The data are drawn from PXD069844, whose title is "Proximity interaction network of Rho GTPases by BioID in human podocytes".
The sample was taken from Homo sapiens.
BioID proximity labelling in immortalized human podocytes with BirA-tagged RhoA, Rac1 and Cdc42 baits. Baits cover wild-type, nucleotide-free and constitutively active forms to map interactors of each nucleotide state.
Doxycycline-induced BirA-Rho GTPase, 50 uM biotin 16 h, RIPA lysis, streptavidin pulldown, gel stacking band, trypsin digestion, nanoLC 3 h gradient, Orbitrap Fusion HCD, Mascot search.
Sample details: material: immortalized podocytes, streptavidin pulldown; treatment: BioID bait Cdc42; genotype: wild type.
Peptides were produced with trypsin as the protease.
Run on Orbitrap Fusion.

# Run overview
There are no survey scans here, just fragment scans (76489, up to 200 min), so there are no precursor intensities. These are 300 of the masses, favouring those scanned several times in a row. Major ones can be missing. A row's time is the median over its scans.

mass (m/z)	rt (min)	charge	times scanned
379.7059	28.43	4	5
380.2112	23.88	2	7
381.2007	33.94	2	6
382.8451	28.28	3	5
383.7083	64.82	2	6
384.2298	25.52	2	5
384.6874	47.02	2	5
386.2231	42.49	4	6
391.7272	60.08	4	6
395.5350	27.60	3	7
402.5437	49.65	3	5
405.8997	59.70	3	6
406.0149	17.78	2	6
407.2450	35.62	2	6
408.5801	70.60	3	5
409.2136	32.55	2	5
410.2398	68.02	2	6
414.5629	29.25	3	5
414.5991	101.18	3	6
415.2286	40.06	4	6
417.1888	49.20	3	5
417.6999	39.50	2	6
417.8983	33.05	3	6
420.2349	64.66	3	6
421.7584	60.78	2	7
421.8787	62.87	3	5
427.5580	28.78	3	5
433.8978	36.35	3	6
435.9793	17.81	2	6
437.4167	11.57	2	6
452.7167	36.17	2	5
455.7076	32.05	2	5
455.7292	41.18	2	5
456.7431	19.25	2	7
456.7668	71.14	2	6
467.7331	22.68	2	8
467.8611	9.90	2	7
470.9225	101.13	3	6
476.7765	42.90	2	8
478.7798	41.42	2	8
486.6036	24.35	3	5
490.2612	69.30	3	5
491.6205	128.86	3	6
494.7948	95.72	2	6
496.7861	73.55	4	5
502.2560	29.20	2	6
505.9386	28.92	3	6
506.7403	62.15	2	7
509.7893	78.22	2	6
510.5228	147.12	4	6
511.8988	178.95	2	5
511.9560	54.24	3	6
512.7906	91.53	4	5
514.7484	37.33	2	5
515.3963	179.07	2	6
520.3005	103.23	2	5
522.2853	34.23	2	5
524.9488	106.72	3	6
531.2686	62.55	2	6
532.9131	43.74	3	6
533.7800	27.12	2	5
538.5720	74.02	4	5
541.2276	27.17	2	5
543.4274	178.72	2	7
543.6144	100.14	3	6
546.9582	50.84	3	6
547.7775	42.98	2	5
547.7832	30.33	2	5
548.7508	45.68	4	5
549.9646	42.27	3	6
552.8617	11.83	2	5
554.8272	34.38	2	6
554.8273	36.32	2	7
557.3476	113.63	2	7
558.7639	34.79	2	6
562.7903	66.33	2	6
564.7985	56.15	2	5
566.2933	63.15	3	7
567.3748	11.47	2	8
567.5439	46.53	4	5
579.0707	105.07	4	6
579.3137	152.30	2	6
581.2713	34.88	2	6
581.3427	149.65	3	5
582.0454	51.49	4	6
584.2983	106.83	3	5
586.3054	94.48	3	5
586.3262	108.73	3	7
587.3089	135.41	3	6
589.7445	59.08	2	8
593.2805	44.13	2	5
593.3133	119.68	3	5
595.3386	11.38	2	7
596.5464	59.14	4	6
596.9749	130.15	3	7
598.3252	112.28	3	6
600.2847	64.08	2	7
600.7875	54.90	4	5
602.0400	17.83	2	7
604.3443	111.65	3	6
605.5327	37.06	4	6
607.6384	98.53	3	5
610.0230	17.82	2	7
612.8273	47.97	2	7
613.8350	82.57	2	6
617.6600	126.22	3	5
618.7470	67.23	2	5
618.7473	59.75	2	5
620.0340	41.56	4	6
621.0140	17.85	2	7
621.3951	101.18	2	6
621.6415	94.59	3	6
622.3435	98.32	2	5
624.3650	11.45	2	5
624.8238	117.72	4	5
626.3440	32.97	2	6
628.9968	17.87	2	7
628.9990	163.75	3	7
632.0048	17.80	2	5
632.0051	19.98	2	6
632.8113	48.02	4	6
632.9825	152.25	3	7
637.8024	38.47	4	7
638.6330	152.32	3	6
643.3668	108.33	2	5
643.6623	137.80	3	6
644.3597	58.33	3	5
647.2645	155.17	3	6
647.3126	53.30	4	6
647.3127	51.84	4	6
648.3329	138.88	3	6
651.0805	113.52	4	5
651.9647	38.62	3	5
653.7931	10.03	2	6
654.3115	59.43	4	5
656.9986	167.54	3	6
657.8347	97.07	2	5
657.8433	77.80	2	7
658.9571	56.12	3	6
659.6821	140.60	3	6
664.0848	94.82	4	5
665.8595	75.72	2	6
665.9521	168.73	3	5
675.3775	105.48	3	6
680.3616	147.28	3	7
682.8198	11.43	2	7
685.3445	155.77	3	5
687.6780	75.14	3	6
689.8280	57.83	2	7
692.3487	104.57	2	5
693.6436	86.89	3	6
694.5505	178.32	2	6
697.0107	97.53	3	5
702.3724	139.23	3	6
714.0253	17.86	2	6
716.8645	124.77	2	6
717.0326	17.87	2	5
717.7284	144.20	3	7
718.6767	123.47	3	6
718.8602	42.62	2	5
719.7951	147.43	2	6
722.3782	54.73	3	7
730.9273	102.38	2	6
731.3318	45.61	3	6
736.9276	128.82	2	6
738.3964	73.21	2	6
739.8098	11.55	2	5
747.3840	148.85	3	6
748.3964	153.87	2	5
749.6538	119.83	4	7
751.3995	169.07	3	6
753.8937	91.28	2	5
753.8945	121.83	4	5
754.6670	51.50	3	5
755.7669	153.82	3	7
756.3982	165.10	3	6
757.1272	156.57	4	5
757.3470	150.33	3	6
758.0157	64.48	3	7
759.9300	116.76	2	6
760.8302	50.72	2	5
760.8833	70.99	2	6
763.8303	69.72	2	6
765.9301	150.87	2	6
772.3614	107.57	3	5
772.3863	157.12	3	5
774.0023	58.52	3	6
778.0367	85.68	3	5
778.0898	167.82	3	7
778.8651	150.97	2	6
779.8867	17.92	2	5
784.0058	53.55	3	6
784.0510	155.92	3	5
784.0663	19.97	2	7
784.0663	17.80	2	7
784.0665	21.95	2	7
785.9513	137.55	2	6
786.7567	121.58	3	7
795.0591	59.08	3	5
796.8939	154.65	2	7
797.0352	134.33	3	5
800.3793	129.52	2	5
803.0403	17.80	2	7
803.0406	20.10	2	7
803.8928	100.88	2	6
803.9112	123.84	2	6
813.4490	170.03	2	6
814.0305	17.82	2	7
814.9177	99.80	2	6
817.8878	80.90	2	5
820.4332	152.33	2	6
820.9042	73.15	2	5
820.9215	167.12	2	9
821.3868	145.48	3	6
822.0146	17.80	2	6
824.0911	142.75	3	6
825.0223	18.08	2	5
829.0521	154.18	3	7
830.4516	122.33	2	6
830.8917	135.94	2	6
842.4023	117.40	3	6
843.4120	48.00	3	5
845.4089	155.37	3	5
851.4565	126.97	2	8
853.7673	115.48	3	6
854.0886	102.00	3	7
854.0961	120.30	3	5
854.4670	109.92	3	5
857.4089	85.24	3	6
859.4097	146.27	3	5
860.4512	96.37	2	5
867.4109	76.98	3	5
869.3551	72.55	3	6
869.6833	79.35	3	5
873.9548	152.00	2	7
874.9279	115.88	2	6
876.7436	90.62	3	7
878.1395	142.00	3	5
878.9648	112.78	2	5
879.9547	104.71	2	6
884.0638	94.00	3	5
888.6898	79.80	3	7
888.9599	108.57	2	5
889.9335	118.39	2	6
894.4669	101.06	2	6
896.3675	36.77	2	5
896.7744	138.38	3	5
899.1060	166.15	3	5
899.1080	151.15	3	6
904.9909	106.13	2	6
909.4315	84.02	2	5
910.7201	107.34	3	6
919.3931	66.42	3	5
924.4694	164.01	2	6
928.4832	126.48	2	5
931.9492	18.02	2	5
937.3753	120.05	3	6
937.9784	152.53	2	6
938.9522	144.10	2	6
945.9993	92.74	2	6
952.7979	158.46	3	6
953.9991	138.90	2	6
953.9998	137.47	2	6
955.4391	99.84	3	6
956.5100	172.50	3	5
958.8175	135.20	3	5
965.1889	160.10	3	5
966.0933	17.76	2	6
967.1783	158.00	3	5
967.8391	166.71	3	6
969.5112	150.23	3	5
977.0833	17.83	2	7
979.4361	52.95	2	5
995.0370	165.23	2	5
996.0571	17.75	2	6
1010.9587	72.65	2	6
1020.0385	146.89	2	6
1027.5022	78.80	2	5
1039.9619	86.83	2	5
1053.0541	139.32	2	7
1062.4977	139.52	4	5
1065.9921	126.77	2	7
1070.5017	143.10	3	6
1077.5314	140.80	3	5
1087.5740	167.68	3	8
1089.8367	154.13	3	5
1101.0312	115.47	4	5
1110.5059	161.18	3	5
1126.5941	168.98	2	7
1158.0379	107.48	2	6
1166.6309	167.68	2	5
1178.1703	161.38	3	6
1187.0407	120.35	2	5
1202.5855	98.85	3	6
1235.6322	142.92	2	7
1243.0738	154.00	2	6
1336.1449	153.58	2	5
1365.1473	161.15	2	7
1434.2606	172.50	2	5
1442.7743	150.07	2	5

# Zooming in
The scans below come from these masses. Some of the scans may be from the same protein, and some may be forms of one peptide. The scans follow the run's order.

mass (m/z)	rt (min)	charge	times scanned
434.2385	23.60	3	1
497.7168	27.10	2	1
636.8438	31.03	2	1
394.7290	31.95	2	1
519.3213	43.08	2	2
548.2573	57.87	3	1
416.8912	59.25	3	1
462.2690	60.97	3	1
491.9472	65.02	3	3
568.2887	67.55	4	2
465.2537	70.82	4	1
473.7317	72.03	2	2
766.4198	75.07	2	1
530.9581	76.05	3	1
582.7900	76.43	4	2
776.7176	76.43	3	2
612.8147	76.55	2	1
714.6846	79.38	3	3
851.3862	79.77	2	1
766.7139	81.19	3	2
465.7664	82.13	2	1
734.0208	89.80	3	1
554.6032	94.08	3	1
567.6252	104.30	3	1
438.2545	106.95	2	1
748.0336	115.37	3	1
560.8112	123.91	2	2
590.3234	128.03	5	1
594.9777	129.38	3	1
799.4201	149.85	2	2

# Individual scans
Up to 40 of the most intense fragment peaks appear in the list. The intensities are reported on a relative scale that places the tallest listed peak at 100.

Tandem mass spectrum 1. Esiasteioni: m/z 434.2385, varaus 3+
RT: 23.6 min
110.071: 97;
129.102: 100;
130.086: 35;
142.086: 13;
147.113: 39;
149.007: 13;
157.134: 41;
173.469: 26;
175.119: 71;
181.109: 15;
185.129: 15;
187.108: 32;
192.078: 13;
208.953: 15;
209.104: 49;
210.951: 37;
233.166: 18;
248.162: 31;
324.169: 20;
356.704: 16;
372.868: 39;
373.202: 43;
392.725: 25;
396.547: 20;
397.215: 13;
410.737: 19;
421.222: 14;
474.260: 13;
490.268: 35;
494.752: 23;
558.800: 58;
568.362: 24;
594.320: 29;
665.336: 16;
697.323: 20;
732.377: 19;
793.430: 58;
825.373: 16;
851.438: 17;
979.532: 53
Ion assignments: 129.10 y1-H2O; 110.07 imm H; 793.43 y6; 558.80 y8 2+; 979.53 y7; 209.10 internal-AH; 373.20 y8 3+ M+1; 157.13 a2; 147.11 y1; 372.87 y8 3+; 490.27 y7 2+; 130.09 y1-NH3; 248.16 y2; 594.32 y9 2+; 396.55 y9 3+; 324.17 internal-HK(+58.01); 185.13 b2; 181.11 internal-AH-CO; 397.22 y6 2+; 474.26 y4
Proposed sequence: LAHK(+58.01)YRPETK
Estimated probability: 75%
Not ruled out: something else, probability 25%

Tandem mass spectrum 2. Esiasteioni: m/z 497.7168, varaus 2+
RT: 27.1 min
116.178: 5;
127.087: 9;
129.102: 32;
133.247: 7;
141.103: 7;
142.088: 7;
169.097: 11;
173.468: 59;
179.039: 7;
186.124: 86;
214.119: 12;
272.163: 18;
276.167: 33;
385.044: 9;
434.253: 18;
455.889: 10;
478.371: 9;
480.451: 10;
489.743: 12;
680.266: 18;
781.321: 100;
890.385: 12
Ion assignments: 781.32 y6; 186.12 a2; 276.17 y2; 680.27 y5; 214.12 b2
Proposed sequence: NVTC(+58.01)QDTR
Estimated probability: 90%
Not ruled out: none close

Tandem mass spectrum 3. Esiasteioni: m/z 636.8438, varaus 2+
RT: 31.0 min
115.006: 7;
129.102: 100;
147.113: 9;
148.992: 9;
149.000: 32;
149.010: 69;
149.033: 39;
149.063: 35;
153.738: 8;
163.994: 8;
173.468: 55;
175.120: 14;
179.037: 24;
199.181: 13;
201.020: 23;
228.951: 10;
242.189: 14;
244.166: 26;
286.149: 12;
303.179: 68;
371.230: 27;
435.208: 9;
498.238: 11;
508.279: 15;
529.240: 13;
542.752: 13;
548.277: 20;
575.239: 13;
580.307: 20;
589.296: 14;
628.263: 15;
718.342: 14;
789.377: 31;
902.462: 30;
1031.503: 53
Ion assignments: 129.10 y1-H2O; 1031.50 y9; 789.38 y7; 902.46 y8; 371.23 b3; 580.31 y10 2+; 589.30 y5; 718.34 y6; 242.19 b2; 286.15 y5-H2O 2+; 147.11 y1
Proposed sequence: LKEIAENQEAK
Estimated probability: 99%
Not ruled out: none close

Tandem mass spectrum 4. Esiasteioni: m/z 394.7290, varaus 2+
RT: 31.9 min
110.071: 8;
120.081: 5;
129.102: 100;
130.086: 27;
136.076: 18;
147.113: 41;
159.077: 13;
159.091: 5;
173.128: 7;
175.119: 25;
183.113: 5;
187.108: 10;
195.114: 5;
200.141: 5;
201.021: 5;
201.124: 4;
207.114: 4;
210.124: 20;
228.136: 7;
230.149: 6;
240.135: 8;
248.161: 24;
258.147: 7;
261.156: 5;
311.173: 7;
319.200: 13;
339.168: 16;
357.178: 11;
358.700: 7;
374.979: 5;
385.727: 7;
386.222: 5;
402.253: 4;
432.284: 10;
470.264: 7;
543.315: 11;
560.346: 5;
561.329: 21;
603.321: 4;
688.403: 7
Ion assignments: 129.10 y1-H2O; 147.11 y1; 130.09 y1-NH3; 248.16 y2; 561.33 y5; 210.12 b2-H2O; 339.17 b3-H2O; 319.20 y3; 543.32 y5-H2O; 357.18 b3; 432.28 y4; 240.14 internal-KE-H2O; 470.26 b4; 258.15 internal-KE; 385.73 precursor-H2O 2+; 228.14 b2; 230.15 y2-H2O; 200.14 a2; 386.22 precursor-NH3 2+
Proposed sequence: (+27.99)-AKELATK
Estimated probability: 90%
Not ruled out: none close

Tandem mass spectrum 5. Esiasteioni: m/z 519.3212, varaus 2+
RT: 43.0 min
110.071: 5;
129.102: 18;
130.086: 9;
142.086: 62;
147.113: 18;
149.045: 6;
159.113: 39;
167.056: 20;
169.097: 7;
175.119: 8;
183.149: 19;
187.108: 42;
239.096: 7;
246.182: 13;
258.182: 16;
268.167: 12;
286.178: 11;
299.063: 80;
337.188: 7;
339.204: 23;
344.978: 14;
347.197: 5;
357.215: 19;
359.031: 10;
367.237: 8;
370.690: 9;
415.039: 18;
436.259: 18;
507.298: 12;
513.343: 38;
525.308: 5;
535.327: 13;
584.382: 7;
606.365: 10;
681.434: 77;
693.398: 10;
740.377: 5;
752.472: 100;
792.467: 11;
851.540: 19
Ion assignments: 752.47 y8; 681.43 y7; 159.11 a1; 513.34 y5; 339.20 b3-H2O; 357.22 b3; 851.54 y9; 129.10 y1-H2O; 436.26 b4-H2O; 147.11 y1; 258.18 a2; 535.33 internal-PAPAVV; 246.18 y2; 268.17 b2-H2O; 507.30 b5-H2O; 792.47 b8; 286.18 b2; 693.40 b7; 130.09 y1-NH3; 367.24 internal-PAVV; 584.38 y6; 169.10 internal-AP; 337.19 internal-APAP; 525.31 b5
Proposed sequence: K(+58.01)VAPAPAVVK
Estimated probability: 75%
Not ruled out: something else, probability 25%

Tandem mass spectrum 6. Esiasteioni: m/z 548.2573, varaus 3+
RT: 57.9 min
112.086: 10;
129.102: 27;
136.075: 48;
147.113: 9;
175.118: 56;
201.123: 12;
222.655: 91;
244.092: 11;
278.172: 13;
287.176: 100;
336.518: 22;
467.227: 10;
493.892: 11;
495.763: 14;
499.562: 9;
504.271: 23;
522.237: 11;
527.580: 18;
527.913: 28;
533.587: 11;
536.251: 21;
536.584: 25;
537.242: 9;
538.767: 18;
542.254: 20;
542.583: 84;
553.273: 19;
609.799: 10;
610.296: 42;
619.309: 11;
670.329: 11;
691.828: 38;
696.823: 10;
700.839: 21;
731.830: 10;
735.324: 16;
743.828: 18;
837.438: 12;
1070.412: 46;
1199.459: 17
Ion assignments: 287.18 y4 2+; 222.66 y3 2+; 542.58 precursor-NH3 3+; 175.12 y1; 136.08 imm Y; 1070.41 b8; 610.30 y9-NH3 2+; 691.83 y10-NH3 2+; 504.27 y7 2+; 542.25 precursor-H2O 3+; 553.27 y8-NH3 2+; 1199.46 b9; 495.76 y7-NH3 2+; 278.17 y4-H2O 2+; 244.09 b2; 467.23 y10 3+; 609.80 y9-H2O 2+; 112.09 imm R-NH3
Proposed sequence: (+27.99)-TNYNDRYDEIRR
Estimated probability: 30%
Not ruled out: T(+27.99)NYNDRYDEIRR, probability 5%; something else, probability 65%

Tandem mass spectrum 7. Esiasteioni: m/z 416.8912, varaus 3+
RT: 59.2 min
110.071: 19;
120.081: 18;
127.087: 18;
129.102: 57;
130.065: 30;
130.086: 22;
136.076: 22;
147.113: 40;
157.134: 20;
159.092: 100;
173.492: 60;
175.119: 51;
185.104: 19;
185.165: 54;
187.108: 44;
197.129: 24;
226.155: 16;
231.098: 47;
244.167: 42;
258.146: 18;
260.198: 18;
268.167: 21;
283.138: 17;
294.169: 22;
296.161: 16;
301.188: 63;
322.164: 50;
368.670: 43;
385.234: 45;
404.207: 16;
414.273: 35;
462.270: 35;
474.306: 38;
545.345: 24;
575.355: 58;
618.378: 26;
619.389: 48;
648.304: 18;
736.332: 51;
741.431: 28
Ion assignments: 159.09 imm W; 301.19 y3; 129.10 y1-H2O; 736.33 b6; 322.16 b2; 368.67 b6 2+; 244.17 y2; 147.11 y1; 414.27 y4; 741.43 y8; 294.17 a2; 130.09 y1-NH3; 268.17 internal-LGP; 110.07 imm H; 185.10 b1; 283.14 b4 2+; 226.16 y2-H2O
Proposed sequence: (+27.99)-RHWGGNVLGPK
Estimated probability: 85%
Not ruled out: something else, probability 15%

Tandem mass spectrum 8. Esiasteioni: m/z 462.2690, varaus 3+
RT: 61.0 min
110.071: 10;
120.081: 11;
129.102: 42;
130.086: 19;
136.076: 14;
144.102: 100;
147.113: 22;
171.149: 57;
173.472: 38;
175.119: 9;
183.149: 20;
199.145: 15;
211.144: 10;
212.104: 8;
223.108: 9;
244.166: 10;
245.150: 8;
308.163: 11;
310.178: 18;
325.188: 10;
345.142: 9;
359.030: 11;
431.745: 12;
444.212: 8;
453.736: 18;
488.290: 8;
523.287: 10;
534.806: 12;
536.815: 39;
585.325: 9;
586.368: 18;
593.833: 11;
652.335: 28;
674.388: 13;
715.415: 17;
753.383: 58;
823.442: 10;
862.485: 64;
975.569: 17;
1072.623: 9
Ion assignments: 862.49 y6; 171.15 a2; 129.10 y1-H2O; 536.82 y8 2+; 147.11 y1; 183.15 internal-PL-CO; 130.09 y1-NH3; 586.37 y4; 715.42 y5; 975.57 y7; 199.15 b2; 431.75 y6 2+; 593.83 y9 2+; 120.08 imm F; 244.17 y2; 325.19 internal-NPL; 211.14 internal-PL; 585.33 y9-NH3 2+; 1072.62 y8; 488.29 y7 2+; 212.10 internal-NP
Proposed sequence: VVNPLFEK(+58.01)RPK
Estimated probability: 75%
Not ruled out: something else, probability 25%

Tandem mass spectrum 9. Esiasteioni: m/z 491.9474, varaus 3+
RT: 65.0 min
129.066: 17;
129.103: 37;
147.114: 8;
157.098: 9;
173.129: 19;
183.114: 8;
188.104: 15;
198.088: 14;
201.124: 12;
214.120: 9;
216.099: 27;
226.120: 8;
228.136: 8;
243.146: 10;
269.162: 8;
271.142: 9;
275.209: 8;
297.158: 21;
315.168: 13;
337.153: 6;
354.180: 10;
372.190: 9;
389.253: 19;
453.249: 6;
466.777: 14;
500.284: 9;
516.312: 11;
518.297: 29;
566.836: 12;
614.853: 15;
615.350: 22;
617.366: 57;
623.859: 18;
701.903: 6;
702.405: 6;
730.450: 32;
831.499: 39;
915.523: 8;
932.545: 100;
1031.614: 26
Ion assignments: 932.55 y8; 617.37 y5; 831.50 y7; 129.10 y1-H2O; 730.45 y6; 518.30 y4; 216.10 internal-NT; 1031.61 y9; 615.35 y11-NH3 2+; 297.16 internal-VNT-H2O; 389.25 y3; 173.13 internal-TV-CO; 623.86 y11 2+; 129.07 b2; 614.85 y11-H2O 2+; 188.10 internal-NT-CO; 466.78 y8 2+; 198.09 internal-NT-H2O; 315.17 internal-VNT; 201.12 internal-TV; 566.84 y10 2+; 516.31 y9 2+; 354.18 internal-ENK-H2O; 243.15 internal-NK; 372.19 internal-ENK; 500.28 y4-H2O; 271.14 internal-GVN; 214.12 internal-VN; 157.10 internal-GV; 275.21 y2; 183.11 internal-TV-H2O; 228.14 b3; 915.52 y8-NH3; 147.11 y1; 702.41 y13 2+ M+1; 701.90 y13 2+
Proposed sequence: AGVNTVTTLVENKK
Estimated probability: 99%
Not ruled out: none close

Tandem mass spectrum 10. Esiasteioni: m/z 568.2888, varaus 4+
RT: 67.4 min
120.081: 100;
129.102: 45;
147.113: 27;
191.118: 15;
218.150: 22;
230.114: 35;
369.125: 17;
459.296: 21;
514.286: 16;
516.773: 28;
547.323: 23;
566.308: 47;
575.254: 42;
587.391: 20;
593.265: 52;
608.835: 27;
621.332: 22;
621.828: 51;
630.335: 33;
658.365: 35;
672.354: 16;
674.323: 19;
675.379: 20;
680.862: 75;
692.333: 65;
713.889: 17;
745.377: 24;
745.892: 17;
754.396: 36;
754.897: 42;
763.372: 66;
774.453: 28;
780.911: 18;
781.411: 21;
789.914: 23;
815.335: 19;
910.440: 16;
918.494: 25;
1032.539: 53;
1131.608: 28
Ion assignments: 120.08 imm F; 680.86 y13 2+; 763.37 b7; 692.33 b6; 1032.54 y10; 593.27 b5; 621.83 y12-NH3 2+; 566.31 y11 2+; 129.10 y1-H2O; 754.90 y14 2+ M+1; 575.25 b5-H2O; 754.40 y14 2+; 230.11 internal-TQ; 630.34 y12 2+; 1131.61 y11; 516.77 y10 2+; 147.11 y1; 918.49 y9; 789.91 y15 2+; 621.33 y12-H2O 2+; 218.15 y2; 459.30 y5; 781.41 y15-H2O 2+ M+1; 587.39 y6; 674.32 b6-H2O; 780.91 y15-H2O 2+; 910.44 b8; 672.35 y13-NH3 2+
Proposed sequence: KTC(+58.01)TTVAFTQVNSEDKGALAK
Estimated probability: 99%
Not ruled out: none close

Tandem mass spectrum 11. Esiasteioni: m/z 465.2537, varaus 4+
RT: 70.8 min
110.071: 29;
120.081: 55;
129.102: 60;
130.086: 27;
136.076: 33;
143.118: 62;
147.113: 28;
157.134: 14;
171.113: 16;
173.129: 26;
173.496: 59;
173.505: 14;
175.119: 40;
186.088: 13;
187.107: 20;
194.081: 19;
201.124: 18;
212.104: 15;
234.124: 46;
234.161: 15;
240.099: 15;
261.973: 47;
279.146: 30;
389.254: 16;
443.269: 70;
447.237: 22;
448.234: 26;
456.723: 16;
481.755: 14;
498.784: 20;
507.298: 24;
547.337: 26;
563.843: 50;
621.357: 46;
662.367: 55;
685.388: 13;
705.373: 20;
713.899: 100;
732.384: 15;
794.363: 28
Ion assignments: 713.90 y12 2+; 443.27 y7 2+; 120.08 imm F; 563.84 y9 2+; 621.36 y10 2+; 234.12 a2; 175.12 y1; 507.30 y8 2+; 498.78 y8-NH3 2+; 389.25 y3; 685.39 y11 2+
Proposed sequence: NFGIGQDIQPKRDLTR
Estimated probability: 99%
Not ruled out: none close

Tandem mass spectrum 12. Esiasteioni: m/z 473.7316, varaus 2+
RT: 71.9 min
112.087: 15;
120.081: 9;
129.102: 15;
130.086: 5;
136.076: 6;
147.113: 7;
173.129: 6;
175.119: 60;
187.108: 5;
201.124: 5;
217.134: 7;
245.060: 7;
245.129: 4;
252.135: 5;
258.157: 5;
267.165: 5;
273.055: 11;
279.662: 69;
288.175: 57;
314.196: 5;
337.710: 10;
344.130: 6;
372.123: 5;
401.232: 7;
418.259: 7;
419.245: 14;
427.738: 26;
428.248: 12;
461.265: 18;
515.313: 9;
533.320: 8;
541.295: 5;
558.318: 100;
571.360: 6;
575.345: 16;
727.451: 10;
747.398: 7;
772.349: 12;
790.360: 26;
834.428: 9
Ion assignments: 558.32 y4-NH3; 279.66 y4-NH3 2+; 175.12 y1; 288.18 y4 2+; 461.27 y3-NH3; 575.35 y4; 112.09 imm R-NH3; 772.35 b6; 273.06 b2; 337.71 y5 2+; 120.08 imm F; 217.13 internal-PF-CO; 245.06 a2; 401.23 internal-PFR; 344.13 a3; 314.20 y2-NH3; 372.12 b3; 245.13 internal-PF
Proposed sequence: (-17.03)-QC(+58.01)VPFRR
Estimated probability: 75%
Not ruled out: something else, probability 25%

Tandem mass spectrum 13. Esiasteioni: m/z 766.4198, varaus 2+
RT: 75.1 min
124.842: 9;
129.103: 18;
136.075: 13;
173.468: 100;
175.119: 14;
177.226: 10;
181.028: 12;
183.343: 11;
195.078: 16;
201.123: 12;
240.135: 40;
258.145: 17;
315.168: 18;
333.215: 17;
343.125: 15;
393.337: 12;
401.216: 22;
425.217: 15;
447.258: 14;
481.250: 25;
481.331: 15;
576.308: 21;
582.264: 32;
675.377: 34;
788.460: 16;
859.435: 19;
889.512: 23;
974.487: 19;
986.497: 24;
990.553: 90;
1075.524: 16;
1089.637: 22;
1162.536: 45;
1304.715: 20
Compared with scan 9, the neutral mass is about 58.00 Da heavier. Shifted by that mass: that scan's y2 to 333.22, y3 to 447.26, y4 to 576.31, y5 to 675.38, y6 to 788.46.
Ion assignments: 990.55 y8; 675.38 y5; 889.51 y7; 1089.64 y9; 576.31 y4; 1304.72 y11; 129.10 y1-H2O; 315.17 internal-VNT; 333.22 y2; 788.46 y6; 425.22 b5-H2O; 447.26 y3
Proposed sequence: AGVNTVTTLVENK(+58.01)K
Estimated probability: 75%
Not ruled out: something else, probability 25%

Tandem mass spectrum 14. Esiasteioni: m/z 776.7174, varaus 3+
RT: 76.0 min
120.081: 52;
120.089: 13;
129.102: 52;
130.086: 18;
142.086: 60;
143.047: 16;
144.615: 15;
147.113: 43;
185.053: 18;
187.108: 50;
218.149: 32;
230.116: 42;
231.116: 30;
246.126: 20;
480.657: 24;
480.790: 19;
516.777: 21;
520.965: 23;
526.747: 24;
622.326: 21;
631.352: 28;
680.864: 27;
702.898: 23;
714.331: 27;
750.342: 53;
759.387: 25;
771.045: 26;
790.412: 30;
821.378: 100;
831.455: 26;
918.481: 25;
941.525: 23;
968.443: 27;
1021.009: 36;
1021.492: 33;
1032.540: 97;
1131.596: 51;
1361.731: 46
Relative to scan 10, the neutral mass is about 58.00 Da heavier. Recurring here: that scan's y1, y2, y9, y10, y10 2+, y11 and y13 2+. Shifted by that mass: scan 10's b6 to 750.34, b7 to 821.38, b8 to 968.44.
Ion assignments: 821.38 b7; 1032.54 y10; 750.34 b6; 120.08 imm F; 129.10 y1-H2O; 1131.60 y11; 147.11 y1; 230.12 internal-TQ; 1021.01 y19 2+; 218.15 y2; 680.86 y13 2+; 968.44 b8; 771.05 precursor-NH3 3+; 831.46 y8; 918.48 y9; 526.75 b9-NH3 2+; 516.78 y10 2+; 130.09 y1-NH3
Proposed sequence: K(+58.01)TC(+58.01)TTVAFTQVNSEDKGALAK
Estimated probability: 75%
Not ruled out: something else, probability 25%

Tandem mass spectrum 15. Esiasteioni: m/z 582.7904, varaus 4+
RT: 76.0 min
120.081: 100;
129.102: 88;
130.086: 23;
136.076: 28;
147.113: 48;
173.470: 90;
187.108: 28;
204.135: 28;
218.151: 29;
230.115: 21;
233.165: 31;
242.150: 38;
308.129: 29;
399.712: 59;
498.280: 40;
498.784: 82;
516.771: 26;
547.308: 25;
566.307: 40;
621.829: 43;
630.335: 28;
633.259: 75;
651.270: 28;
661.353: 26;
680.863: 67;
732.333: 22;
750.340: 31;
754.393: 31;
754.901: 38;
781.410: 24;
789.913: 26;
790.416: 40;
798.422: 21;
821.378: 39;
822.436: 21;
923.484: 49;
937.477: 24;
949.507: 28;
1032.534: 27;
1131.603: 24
Ion assignments: 120.08 imm F; 129.10 y1-H2O; 633.26 b5-H2O; 680.86 y13 2+; 147.11 y1; 621.83 y12-NH3 2+; 566.31 y11 2+; 790.42 y15 2+ M+1; 821.38 b7; 242.15 internal-GAL; 754.90 y14 2+ M+1; 754.39 y14 2+; 750.34 b6; 218.15 y2; 630.34 y12 2+; 651.27 b5; 1032.53 y10; 789.91 y15 2+; 516.77 y10 2+; 1131.60 y11; 130.09 y1-NH3; 732.33 b6-H2O; 230.12 internal-TQ
Proposed sequence: K(+58.01)TC(+58.01)TTVAFTQVNSEDKGALAK
Estimated probability: 40%
Not ruled out: something else, probability 60%

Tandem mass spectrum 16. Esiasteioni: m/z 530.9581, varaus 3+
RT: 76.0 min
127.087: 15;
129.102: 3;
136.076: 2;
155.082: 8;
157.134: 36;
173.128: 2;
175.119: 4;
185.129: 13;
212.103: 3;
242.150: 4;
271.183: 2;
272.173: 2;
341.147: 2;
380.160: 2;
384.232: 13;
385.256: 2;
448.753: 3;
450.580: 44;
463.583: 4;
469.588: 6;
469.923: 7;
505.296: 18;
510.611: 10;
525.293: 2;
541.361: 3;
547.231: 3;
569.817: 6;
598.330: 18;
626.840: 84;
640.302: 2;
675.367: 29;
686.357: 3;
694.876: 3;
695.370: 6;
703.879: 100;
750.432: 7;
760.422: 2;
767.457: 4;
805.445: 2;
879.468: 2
Ion assignments: 703.88 y13 2+; 626.84 y11 2+; 450.58 y12 3+; 157.13 a2; 675.37 y12 2+; 505.30 y8 2+; 598.33 y10 2+; 127.09 internal-GP-CO; 185.13 b2; 384.23 y6 2+; 155.08 internal-GP; 469.92 y13 3+ M+1; 750.43 y6-NH3; 569.82 y9 2+; 695.37 b8; 469.59 y13 3+; 767.46 y6; 175.12 y1; 242.15 b3; 541.36 y4; 212.10 internal-GPG; 694.88 y13-H2O 2+; 448.75 y7 2+; 525.29 precursor-NH3 3+; 341.15 internal-PGGE; 760.42 y14 2+; 271.18 y4 2+; 272.17 y2; 879.47 y7-NH3; 385.26 y3
Proposed sequence: ALGPGGELEPERLPR
Estimated probability: 99%
Not ruled out: none close

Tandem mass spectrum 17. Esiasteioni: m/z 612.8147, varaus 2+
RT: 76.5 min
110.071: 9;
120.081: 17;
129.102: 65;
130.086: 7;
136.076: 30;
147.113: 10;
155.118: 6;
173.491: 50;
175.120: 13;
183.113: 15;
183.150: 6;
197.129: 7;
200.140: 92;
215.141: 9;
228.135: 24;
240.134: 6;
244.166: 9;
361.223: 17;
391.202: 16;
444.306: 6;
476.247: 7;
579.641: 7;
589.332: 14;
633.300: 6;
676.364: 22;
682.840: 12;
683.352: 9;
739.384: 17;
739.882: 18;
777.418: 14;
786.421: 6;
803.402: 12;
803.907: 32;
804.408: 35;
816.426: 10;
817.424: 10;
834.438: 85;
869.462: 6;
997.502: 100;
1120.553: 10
Ion assignments: 997.50 y9; 200.14 a2; 834.44 y8; 136.08 imm Y; 228.14 b2; 676.36 y6; 361.22 y3; 391.20 b3; 777.42 y7; 589.33 y5; 175.12 y1; 817.42 y8-NH3; 816.43 y8-H2O; 476.25 y4
Proposed sequence: NLYGTSIDSVR
Estimated probability: 99%
Not ruled out: none close

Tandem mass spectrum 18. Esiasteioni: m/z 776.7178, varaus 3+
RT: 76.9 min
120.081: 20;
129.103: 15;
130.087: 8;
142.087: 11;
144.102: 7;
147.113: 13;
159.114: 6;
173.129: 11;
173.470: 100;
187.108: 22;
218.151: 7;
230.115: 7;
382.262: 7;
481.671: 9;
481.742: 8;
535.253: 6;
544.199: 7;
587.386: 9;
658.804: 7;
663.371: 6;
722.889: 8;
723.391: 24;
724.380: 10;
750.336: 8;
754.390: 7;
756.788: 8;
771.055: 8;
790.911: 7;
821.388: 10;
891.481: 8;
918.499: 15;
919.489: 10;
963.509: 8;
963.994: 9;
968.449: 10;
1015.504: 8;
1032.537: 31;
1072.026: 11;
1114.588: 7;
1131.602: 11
Against scan 10, this peptide measures about 58.01 Da heavier. The peaks in common include scan 10's y1, y2, y6, y9, y10, y11 and y14 2+. Shifted by that mass: that scan's b6 to 750.34, b8 to 968.45.
Ion assignments: 1032.54 y10; 120.08 imm F; 918.50 y9; 129.10 y1-H2O; 147.11 y1; 1131.60 y11; 968.45 b8; 587.39 y6; 1015.50 y10-NH3; 771.06 precursor-NH3 3+; 750.34 b6; 130.09 y1-NH3; 754.39 y14 2+; 218.15 y2; 1114.59 y11-NH3; 535.25 b9 2+; 159.11 a1
Proposed sequence: K(+58.01)TC(+58.01)TTVAFTQVNSEDKGALAK
Estimated probability: 70%
Not ruled out: something else, probability 30%

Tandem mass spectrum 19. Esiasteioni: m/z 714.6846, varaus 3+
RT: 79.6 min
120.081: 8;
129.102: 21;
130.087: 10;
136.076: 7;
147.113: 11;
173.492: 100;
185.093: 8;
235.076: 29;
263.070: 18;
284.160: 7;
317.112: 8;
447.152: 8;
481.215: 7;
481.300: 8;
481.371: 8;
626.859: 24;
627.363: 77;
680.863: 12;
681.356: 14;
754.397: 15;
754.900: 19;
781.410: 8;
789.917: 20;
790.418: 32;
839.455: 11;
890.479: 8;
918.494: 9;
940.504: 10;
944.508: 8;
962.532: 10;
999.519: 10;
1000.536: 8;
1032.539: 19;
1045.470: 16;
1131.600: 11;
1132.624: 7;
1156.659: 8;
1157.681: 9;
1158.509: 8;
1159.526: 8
Relative to scan 10, the neutral mass is about 128.09 Da lighter. The peaks in common include scan 10's y1, y9, y10, y11, y13 2+, y14 2+ and y15 2+.
Ion assignments: 790.42 y15 2+ M+1; 235.08 a2; 129.10 y1-H2O; 789.92 y15 2+; 1032.54 y10; 754.90 y14 2+ M+1; 263.07 b2; 754.40 y14 2+; 680.86 y13 2+; 1131.60 y11; 839.46 y16 2+; 147.11 y1; 940.50 y18 2+; 130.09 y1-NH3; 918.49 y9; 447.15 b4-H2O; 781.41 y15-NH3 2+; 120.08 imm F
Proposed sequence: TC(+58.01)TTVAFTQVNSEDKGALAK
Estimated probability: 90%
Not ruled out: none close

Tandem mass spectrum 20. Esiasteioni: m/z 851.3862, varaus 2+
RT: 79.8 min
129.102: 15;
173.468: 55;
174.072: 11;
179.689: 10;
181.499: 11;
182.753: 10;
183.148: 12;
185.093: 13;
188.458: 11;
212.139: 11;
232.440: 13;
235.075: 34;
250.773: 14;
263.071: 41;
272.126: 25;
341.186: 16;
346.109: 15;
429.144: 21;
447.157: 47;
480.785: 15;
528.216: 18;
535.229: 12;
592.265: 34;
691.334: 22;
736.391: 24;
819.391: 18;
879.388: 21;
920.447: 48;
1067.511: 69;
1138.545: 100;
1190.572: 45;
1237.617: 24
Relative to scan 19, this peptide measures about 440.27 Da lighter. Recurring here: that scan's b2. Shifted by that mass: scan 19's y10 to 592.27 (y5 here), y11 to 691.33 (y6 here).
Ion assignments: 1138.55 y10; 1067.51 y9; 920.45 y8; 447.16 b4-H2O; 263.07 b2; 235.08 a2; 592.27 y5; 1237.62 y11; 691.33 y6; 819.39 y7; 346.11 b3-H2O; 129.10 y1-H2O
Proposed sequence: TC(+58.01)TTVAFTQVNSEDK
Estimated probability: 99%
Not ruled out: none close

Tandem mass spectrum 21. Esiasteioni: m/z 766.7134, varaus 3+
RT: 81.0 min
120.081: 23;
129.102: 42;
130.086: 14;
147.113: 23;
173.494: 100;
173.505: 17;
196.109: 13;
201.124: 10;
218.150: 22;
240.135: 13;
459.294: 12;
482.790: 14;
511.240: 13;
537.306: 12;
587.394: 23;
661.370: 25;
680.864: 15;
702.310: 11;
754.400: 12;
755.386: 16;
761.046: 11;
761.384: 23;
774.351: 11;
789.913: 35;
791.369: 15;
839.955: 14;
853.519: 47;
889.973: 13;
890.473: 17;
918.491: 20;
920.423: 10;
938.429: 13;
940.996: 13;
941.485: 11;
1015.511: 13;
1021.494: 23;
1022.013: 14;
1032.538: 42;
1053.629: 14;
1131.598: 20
Relative to scan 10, this peptide measures about 27.99 Da heavier. Recurring here: that scan's y5, y6, y9, y10, y11, y13 2+, y14 2+ and y15 2+. Shifted by that mass: scan 10's b7 to 791.37, b8 to 938.43.
Ion assignments: 129.10 a1; 1032.54 y10; 789.91 y15 2+; 120.08 imm F; 147.11 y1; 587.39 y6; 761.38 precursor-NH3 3+ M+1; 218.15 y2; 918.49 y9; 1131.60 y11; 890.47 y17 2+ M+1; 791.37 b7; 680.86 y13 2+; 130.09 y1-NH3; 938.43 b8; 240.14 b2-H2O; 511.24 b9-H2O 2+; 889.97 y17 2+; 1015.51 y10-NH3; 754.40 y14 2+; 459.29 y5; 761.05 precursor-NH3 3+; 702.31 b6-H2O; 920.42 b16 2+; 201.12 y2-NH3
Proposed sequence: (+27.99)-KTC(+58.01)TTVAFTQVNSEDKGALAK
Estimated probability: 60%
Not ruled out: KT(+27.99)C(+58.01)TTVAFTQVNSEDKGALAK, probability 20%; KTC(+58.01)T(+27.99)TVAFTQVNSEDKGALAK, probability 5%; something else, probability 15%

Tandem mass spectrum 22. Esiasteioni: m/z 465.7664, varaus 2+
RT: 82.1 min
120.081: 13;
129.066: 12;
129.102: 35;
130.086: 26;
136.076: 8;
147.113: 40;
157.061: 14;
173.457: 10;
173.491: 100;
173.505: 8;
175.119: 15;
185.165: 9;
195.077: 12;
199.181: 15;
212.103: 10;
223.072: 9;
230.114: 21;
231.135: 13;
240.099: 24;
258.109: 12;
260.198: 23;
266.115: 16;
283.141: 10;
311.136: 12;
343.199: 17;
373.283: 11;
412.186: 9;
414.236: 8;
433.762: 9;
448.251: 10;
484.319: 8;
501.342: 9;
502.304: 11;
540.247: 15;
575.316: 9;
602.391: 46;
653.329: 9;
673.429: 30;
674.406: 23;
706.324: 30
Ion assignments: 602.39 y5; 147.11 y1; 129.10 y1-H2O; 673.43 y6; 130.09 y1-NH3; 240.10 b2-H2O; 260.20 y2; 230.11 a2; 343.20 internal-TQL; 540.25 b5-H2O; 157.06 b1; 129.07 a1; 311.14 b3-H2O; 258.11 b2; 373.28 y3; 653.33 b6-H2O; 412.19 b4-H2O; 501.34 y4; 484.32 y4-NH3; 414.24 internal-ATQL
Proposed sequence: (+27.99)-QTATQLLK
Estimated probability: 90%
Not ruled out: none close

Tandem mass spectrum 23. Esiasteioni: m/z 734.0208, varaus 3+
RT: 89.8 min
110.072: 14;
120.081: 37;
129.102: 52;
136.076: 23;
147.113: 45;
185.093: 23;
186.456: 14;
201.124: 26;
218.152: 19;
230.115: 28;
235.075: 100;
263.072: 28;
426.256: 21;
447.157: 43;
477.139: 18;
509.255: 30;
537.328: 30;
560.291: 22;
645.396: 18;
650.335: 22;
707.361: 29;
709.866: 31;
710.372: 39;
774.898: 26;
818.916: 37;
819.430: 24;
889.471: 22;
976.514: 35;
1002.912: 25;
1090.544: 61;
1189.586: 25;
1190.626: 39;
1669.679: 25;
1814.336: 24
Compared with scan 19, this peptide measures about 58.01 Da heavier. The peaks in common include scan 19's b2 and y1. Moved by the same mass, divided by the ion's charge: that scan's y9 to 976.51, y10 to 1090.54, y13 2+ to 709.87, y15 2+ to 818.92.
Ion assignments: 235.08 a2; 1090.54 y10; 129.10 y1-H2O; 147.11 y1; 447.16 b4-H2O; 710.37 y13 2+ M+1; 120.08 imm F; 818.92 y15 2+; 976.51 y9; 709.87 y13 2+; 263.07 b2; 230.12 internal-TQ; 774.90 y14-NH3 2+; 201.12 y2-NH3; 889.47 y8; 650.34 y12-H2O 2+; 218.15 y2; 645.40 y6
Proposed sequence: TC(+58.01)TTVAFTQVNSEDK(+58.01)GALAK
Estimated probability: 70%
Not ruled out: something else, probability 30%

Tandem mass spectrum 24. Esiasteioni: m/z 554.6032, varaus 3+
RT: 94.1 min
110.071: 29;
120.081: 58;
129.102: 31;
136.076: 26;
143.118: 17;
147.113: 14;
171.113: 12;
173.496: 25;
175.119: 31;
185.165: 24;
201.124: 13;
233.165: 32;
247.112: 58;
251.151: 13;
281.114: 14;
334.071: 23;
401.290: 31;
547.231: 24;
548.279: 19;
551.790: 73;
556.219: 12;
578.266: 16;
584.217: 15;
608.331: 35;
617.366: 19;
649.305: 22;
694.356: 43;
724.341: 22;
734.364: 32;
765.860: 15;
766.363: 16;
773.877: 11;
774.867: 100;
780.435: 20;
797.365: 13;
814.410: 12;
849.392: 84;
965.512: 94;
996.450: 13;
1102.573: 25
Ion assignments: 774.87 y13 2+; 965.51 y8; 551.79 y9 2+; 247.11 a2; 694.36 y12 2+; 608.33 y10 2+; 175.12 y1; 401.29 y3; 110.07 imm H; 136.08 imm Y; 1102.57 y9; 334.07 internal-C(+58.01)GD; 780.44 y6; 617.37 y5; 766.36 y13-H2O 2+ M+1; 765.86 y13-H2O 2+; 251.15 internal-IH
Proposed sequence: IC(+58.01)GDIHGQYTDLLR
Estimated probability: 99%
Not ruled out: none close

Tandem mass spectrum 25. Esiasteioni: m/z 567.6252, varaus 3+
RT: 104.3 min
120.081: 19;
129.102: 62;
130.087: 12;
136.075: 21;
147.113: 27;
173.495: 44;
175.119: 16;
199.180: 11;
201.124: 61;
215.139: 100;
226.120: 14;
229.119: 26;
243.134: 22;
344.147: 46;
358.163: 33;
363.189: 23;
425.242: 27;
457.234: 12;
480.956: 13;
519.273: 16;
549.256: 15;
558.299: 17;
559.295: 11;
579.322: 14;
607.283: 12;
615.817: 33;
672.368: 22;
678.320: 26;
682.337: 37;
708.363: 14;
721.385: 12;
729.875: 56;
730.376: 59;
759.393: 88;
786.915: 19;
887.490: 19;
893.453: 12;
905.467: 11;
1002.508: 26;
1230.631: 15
Ion assignments: 201.12 a2; 682.34 b11 2+; 358.16 b3; 229.12 b2; 1002.51 y7; 672.37 y10 2+; 136.08 imm Y; 120.08 imm F; 558.30 y8 2+; 175.12 y1; 905.47 y6
Proposed sequence: LDEDIIPELRFYR + a sodium ion in place of a proton (+21.982 Da) (site open)
Estimated probability: 75%
Not ruled out: LDEIDIPELRFYR and a sodium ion in place of a proton (+21.982 Da), position not fixed by the fragments, probability 15%

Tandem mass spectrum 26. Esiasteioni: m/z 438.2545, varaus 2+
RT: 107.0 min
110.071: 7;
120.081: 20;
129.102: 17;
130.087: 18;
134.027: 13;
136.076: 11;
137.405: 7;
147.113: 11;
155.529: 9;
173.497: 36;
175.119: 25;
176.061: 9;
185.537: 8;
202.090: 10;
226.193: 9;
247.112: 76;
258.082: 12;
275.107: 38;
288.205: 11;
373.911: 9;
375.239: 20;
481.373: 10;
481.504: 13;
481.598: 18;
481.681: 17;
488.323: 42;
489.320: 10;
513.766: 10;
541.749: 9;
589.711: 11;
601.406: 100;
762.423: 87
Ion assignments: 601.41 y5; 762.42 y6; 247.11 a2; 488.32 y4; 275.11 b2; 175.12 y1; 375.24 y3; 288.21 y2
Proposed sequence: IC(+58.01)LLSLR
Estimated probability: 99%
Not ruled out: none close

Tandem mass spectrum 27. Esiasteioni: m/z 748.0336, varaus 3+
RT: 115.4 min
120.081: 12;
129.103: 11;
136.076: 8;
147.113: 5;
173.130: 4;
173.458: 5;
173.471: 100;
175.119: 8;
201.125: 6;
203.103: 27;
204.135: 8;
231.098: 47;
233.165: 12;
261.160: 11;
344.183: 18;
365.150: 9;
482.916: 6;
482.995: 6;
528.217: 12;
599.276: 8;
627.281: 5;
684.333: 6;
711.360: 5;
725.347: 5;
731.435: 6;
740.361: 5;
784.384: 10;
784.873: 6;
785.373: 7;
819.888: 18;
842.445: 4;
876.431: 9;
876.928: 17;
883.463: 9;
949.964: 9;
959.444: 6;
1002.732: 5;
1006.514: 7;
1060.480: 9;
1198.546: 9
Ion assignments: 231.10 b2; 203.10 a2; 344.18 b3; 819.89 y15 2+; 876.93 y16 2+ M+1; 120.08 imm F; 528.22 y4; 233.17 internal-LF-CO; 129.10 y1-H2O; 261.16 internal-LF; 949.96 y17 2+; 365.15 y3; 1060.48 y9; 876.43 y16 2+; 204.14 y2; 136.08 imm Y; 599.28 y10 2+; 1006.51 y18 2+; 684.33 y12 2+; 959.44 y8; 627.28 y5; 147.11 y1
Proposed sequence: TELFIAAEGIHTGQFVYC(+58.01)GK
Estimated probability: 99%
Not ruled out: none close

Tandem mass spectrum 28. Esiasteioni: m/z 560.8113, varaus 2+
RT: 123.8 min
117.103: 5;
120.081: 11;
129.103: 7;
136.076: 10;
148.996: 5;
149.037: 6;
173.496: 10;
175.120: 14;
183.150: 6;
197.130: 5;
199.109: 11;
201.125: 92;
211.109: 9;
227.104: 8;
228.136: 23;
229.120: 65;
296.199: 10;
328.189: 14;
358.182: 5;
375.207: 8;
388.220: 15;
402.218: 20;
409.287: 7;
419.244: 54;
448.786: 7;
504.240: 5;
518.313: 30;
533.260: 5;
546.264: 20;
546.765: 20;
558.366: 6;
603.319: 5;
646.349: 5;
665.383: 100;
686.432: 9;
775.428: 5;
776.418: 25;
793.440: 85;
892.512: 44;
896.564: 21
Ion assignments: 665.38 y5; 201.13 a2; 793.44 y6; 229.12 b2; 419.24 y3; 892.51 y7; 518.31 y4; 776.42 y6-NH3; 228.14 internal-VQ; 402.22 y3-NH3; 328.19 b3; 175.12 y1; 120.08 imm F; 211.11 b2-H2O; 375.21 internal-VQF; 603.32 b5; 197.13 internal-VP
Proposed sequence: DIVQFVPFR
Estimated probability: 99%
Not ruled out: none close

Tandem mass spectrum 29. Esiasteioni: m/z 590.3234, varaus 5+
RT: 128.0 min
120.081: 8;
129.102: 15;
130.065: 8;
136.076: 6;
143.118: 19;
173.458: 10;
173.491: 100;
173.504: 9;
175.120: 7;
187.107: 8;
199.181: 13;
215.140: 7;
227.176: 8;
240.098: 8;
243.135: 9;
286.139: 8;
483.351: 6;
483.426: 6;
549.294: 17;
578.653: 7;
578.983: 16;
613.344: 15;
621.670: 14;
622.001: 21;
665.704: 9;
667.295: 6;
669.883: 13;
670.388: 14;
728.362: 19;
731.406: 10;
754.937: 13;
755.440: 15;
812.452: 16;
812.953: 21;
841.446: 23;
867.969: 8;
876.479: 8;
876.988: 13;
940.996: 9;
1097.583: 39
Ion assignments: 1097.58 b10; 613.34 y9 2+; 670.39 b6; 243.14 b2; 120.08 imm F; 175.12 y1; 215.14 a2; 136.08 imm Y
Proposed sequence: LEVLTNLANETNIPTVLREFQTYIR
Estimated probability: 60%
Not ruled out: something else, probability 40%

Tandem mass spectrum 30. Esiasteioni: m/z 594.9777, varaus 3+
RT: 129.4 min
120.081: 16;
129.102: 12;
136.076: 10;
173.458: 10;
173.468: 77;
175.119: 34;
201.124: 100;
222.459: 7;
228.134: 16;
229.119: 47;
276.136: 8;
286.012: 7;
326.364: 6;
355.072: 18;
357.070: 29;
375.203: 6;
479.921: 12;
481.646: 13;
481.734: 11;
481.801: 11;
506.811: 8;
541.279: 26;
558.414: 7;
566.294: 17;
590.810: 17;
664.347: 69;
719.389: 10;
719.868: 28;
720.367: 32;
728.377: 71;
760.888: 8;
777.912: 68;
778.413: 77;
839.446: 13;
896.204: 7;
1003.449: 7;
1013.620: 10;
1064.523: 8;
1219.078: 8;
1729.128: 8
Ion assignments: 201.12 a2; 778.41 y12 2+ M+1; 728.38 y11 2+; 664.35 y10 2+; 777.91 y12 2+; 229.12 b2; 175.12 y1; 720.37 y11-NH3 2+ M+1; 719.87 y11-NH3 2+; 541.28 y8 2+; 590.81 y9 2+; 566.29 y4; 228.13 internal-VQ; 120.08 imm F; 136.08 imm Y; 1064.52 y8-NH3; 276.14 internal-QF; 375.20 internal-VQF
Proposed sequence: DIVQFVPFRDYIDR
Estimated probability: 99%
Not ruled out: none close

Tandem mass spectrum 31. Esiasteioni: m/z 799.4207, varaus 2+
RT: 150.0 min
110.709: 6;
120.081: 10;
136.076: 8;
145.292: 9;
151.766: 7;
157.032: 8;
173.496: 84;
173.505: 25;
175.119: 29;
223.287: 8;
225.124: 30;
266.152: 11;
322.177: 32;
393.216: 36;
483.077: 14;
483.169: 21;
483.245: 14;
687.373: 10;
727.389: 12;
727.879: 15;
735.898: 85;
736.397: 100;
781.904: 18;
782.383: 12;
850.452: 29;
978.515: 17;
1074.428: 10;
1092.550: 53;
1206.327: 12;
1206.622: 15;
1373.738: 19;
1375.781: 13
Ion assignments: 736.40 y13 2+ M+1; 735.90 y13 2+; 1092.55 y9; 393.22 b4; 322.18 b3; 225.12 b2; 850.45 y7; 175.12 y1; 1373.74 y12; 978.52 y8; 727.39 y13-NH3 2+; 266.15 internal-PPA; 687.37 y12 2+; 120.08 imm F
Proposed sequence: (+27.99)-VPPAINQFTQALDR
Estimated probability: 90%
Not ruled out: none close

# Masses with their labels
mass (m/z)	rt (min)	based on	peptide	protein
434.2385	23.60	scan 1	LAHK(+58.01)YRPETK (uncertain)	RPL7A, if the peptide is right
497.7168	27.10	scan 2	NVTC(+58.01)QDTR	VMA12
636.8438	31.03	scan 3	LKEIAENQEAK	TP53BP2
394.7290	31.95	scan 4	(+27.99)-AKELATK	RPL7A
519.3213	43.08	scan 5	K(+58.01)VAPAPAVVK (uncertain)	RPL7A, if the peptide is right
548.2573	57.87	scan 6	(+27.99)-TNYNDRYDEIRR (only a guess)	RPL7A, if the peptide is right
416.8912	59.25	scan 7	(+27.99)-RHWGGNVLGPK	RPL7A
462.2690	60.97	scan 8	VVNPLFEK(+58.01)RPK (uncertain)	RPL7A, if the peptide is right
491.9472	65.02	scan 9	AGVNTVTTLVENKK	RPL7A
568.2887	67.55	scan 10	KTC(+58.01)TTVAFTQVNSEDKGALAK	RPL7A
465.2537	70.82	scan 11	NFGIGQDIQPKRDLTR	RPL7A
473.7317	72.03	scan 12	(-17.03)-QC(+58.01)VPFRR (uncertain)	RPL17, if the peptide is right
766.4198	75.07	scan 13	AGVNTVTTLVENK(+58.01)K (uncertain)	RPL7A, if the peptide is right
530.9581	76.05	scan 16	ALGPGGELEPERLPR	VMA12
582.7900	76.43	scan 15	K(+58.01)TC(+58.01)TTVAFTQVNSEDKGALAK (only a guess)	RPL7A, if the peptide is right
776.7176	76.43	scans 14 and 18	K(+58.01)TC(+58.01)TTVAFTQVNSEDKGALAK (uncertain)	RPL7A, if the peptide is right
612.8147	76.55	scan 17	NLYGTSIDSVR	PALS1
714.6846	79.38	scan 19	TC(+58.01)TTVAFTQVNSEDKGALAK	RPL7A
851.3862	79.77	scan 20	TC(+58.01)TTVAFTQVNSEDK	RPL7A
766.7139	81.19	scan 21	(+27.99)-KTC(+58.01)TTVAFTQVNSEDKGALAK (site uncertain)	RPL7A
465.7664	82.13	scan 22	(+27.99)-QTATQLLK	RPL7A
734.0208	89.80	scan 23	TC(+58.01)TTVAFTQVNSEDK(+58.01)GALAK (uncertain)	RPL7A, if the peptide is right
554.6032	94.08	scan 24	IC(+58.01)GDIHGQYTDLLR	PPP1CB
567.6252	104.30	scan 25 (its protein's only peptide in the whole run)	LDEDIIPELRFYR, carrying a sodium ion in place of a proton (+21.982 Da) at an undetermined site (uncertain)	ZMYM1, if the peptide is right (rests on one peptide)
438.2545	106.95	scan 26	IC(+58.01)LLSLR	PALS1
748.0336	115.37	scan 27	TELFIAAEGIHTGQFVYC(+58.01)GK	RPL8
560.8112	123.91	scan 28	DIVQFVPFR	CPNE8 (or a close relative)
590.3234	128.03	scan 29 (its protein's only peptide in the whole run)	LEVLTNLANETNIPTVLREFQTYIR (uncertain)	AP3B2, if the peptide is right (rests on one peptide)
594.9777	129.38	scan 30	DIVQFVPFRDYIDR	CPNE8
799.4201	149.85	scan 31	(+27.99)-VPPAINQFTQALDR	RPL7A

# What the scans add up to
- Scans 2 and 16: 2 peptides of Vacuolar ATPase assembly protein VMA12 (VMA12, Q8N511). These scans cover residues 14-28 and 121-128 of its 208 residues.
- Scans 4, 7, 9, 10, 11, 19, 20, 21, 22 and 31: 9 peptides of Large ribosomal subunit protein eL8 (RPL7A, P62424). These scans cover residues 38-53, 76-97, 138-151, 197-217, 235-245 and 258-264 of its 266 residues. Scans 1, 5, 6, 8, 13, 14, 15, 18 and 23 may belong here too.
- Scans 17 and 26: 2 peptides of Protein PALS1 (PALS1, Q8N3R9). These scans cover residues 554-564 and 572-578 of its 675 residues.
- Scans 28 and 30: 2 peptides of Copine-8 (CPNE8, Q86YQ8). These scans cover residues 499-512 of its 564 residues. 1 of the peptides could also come from a close relative.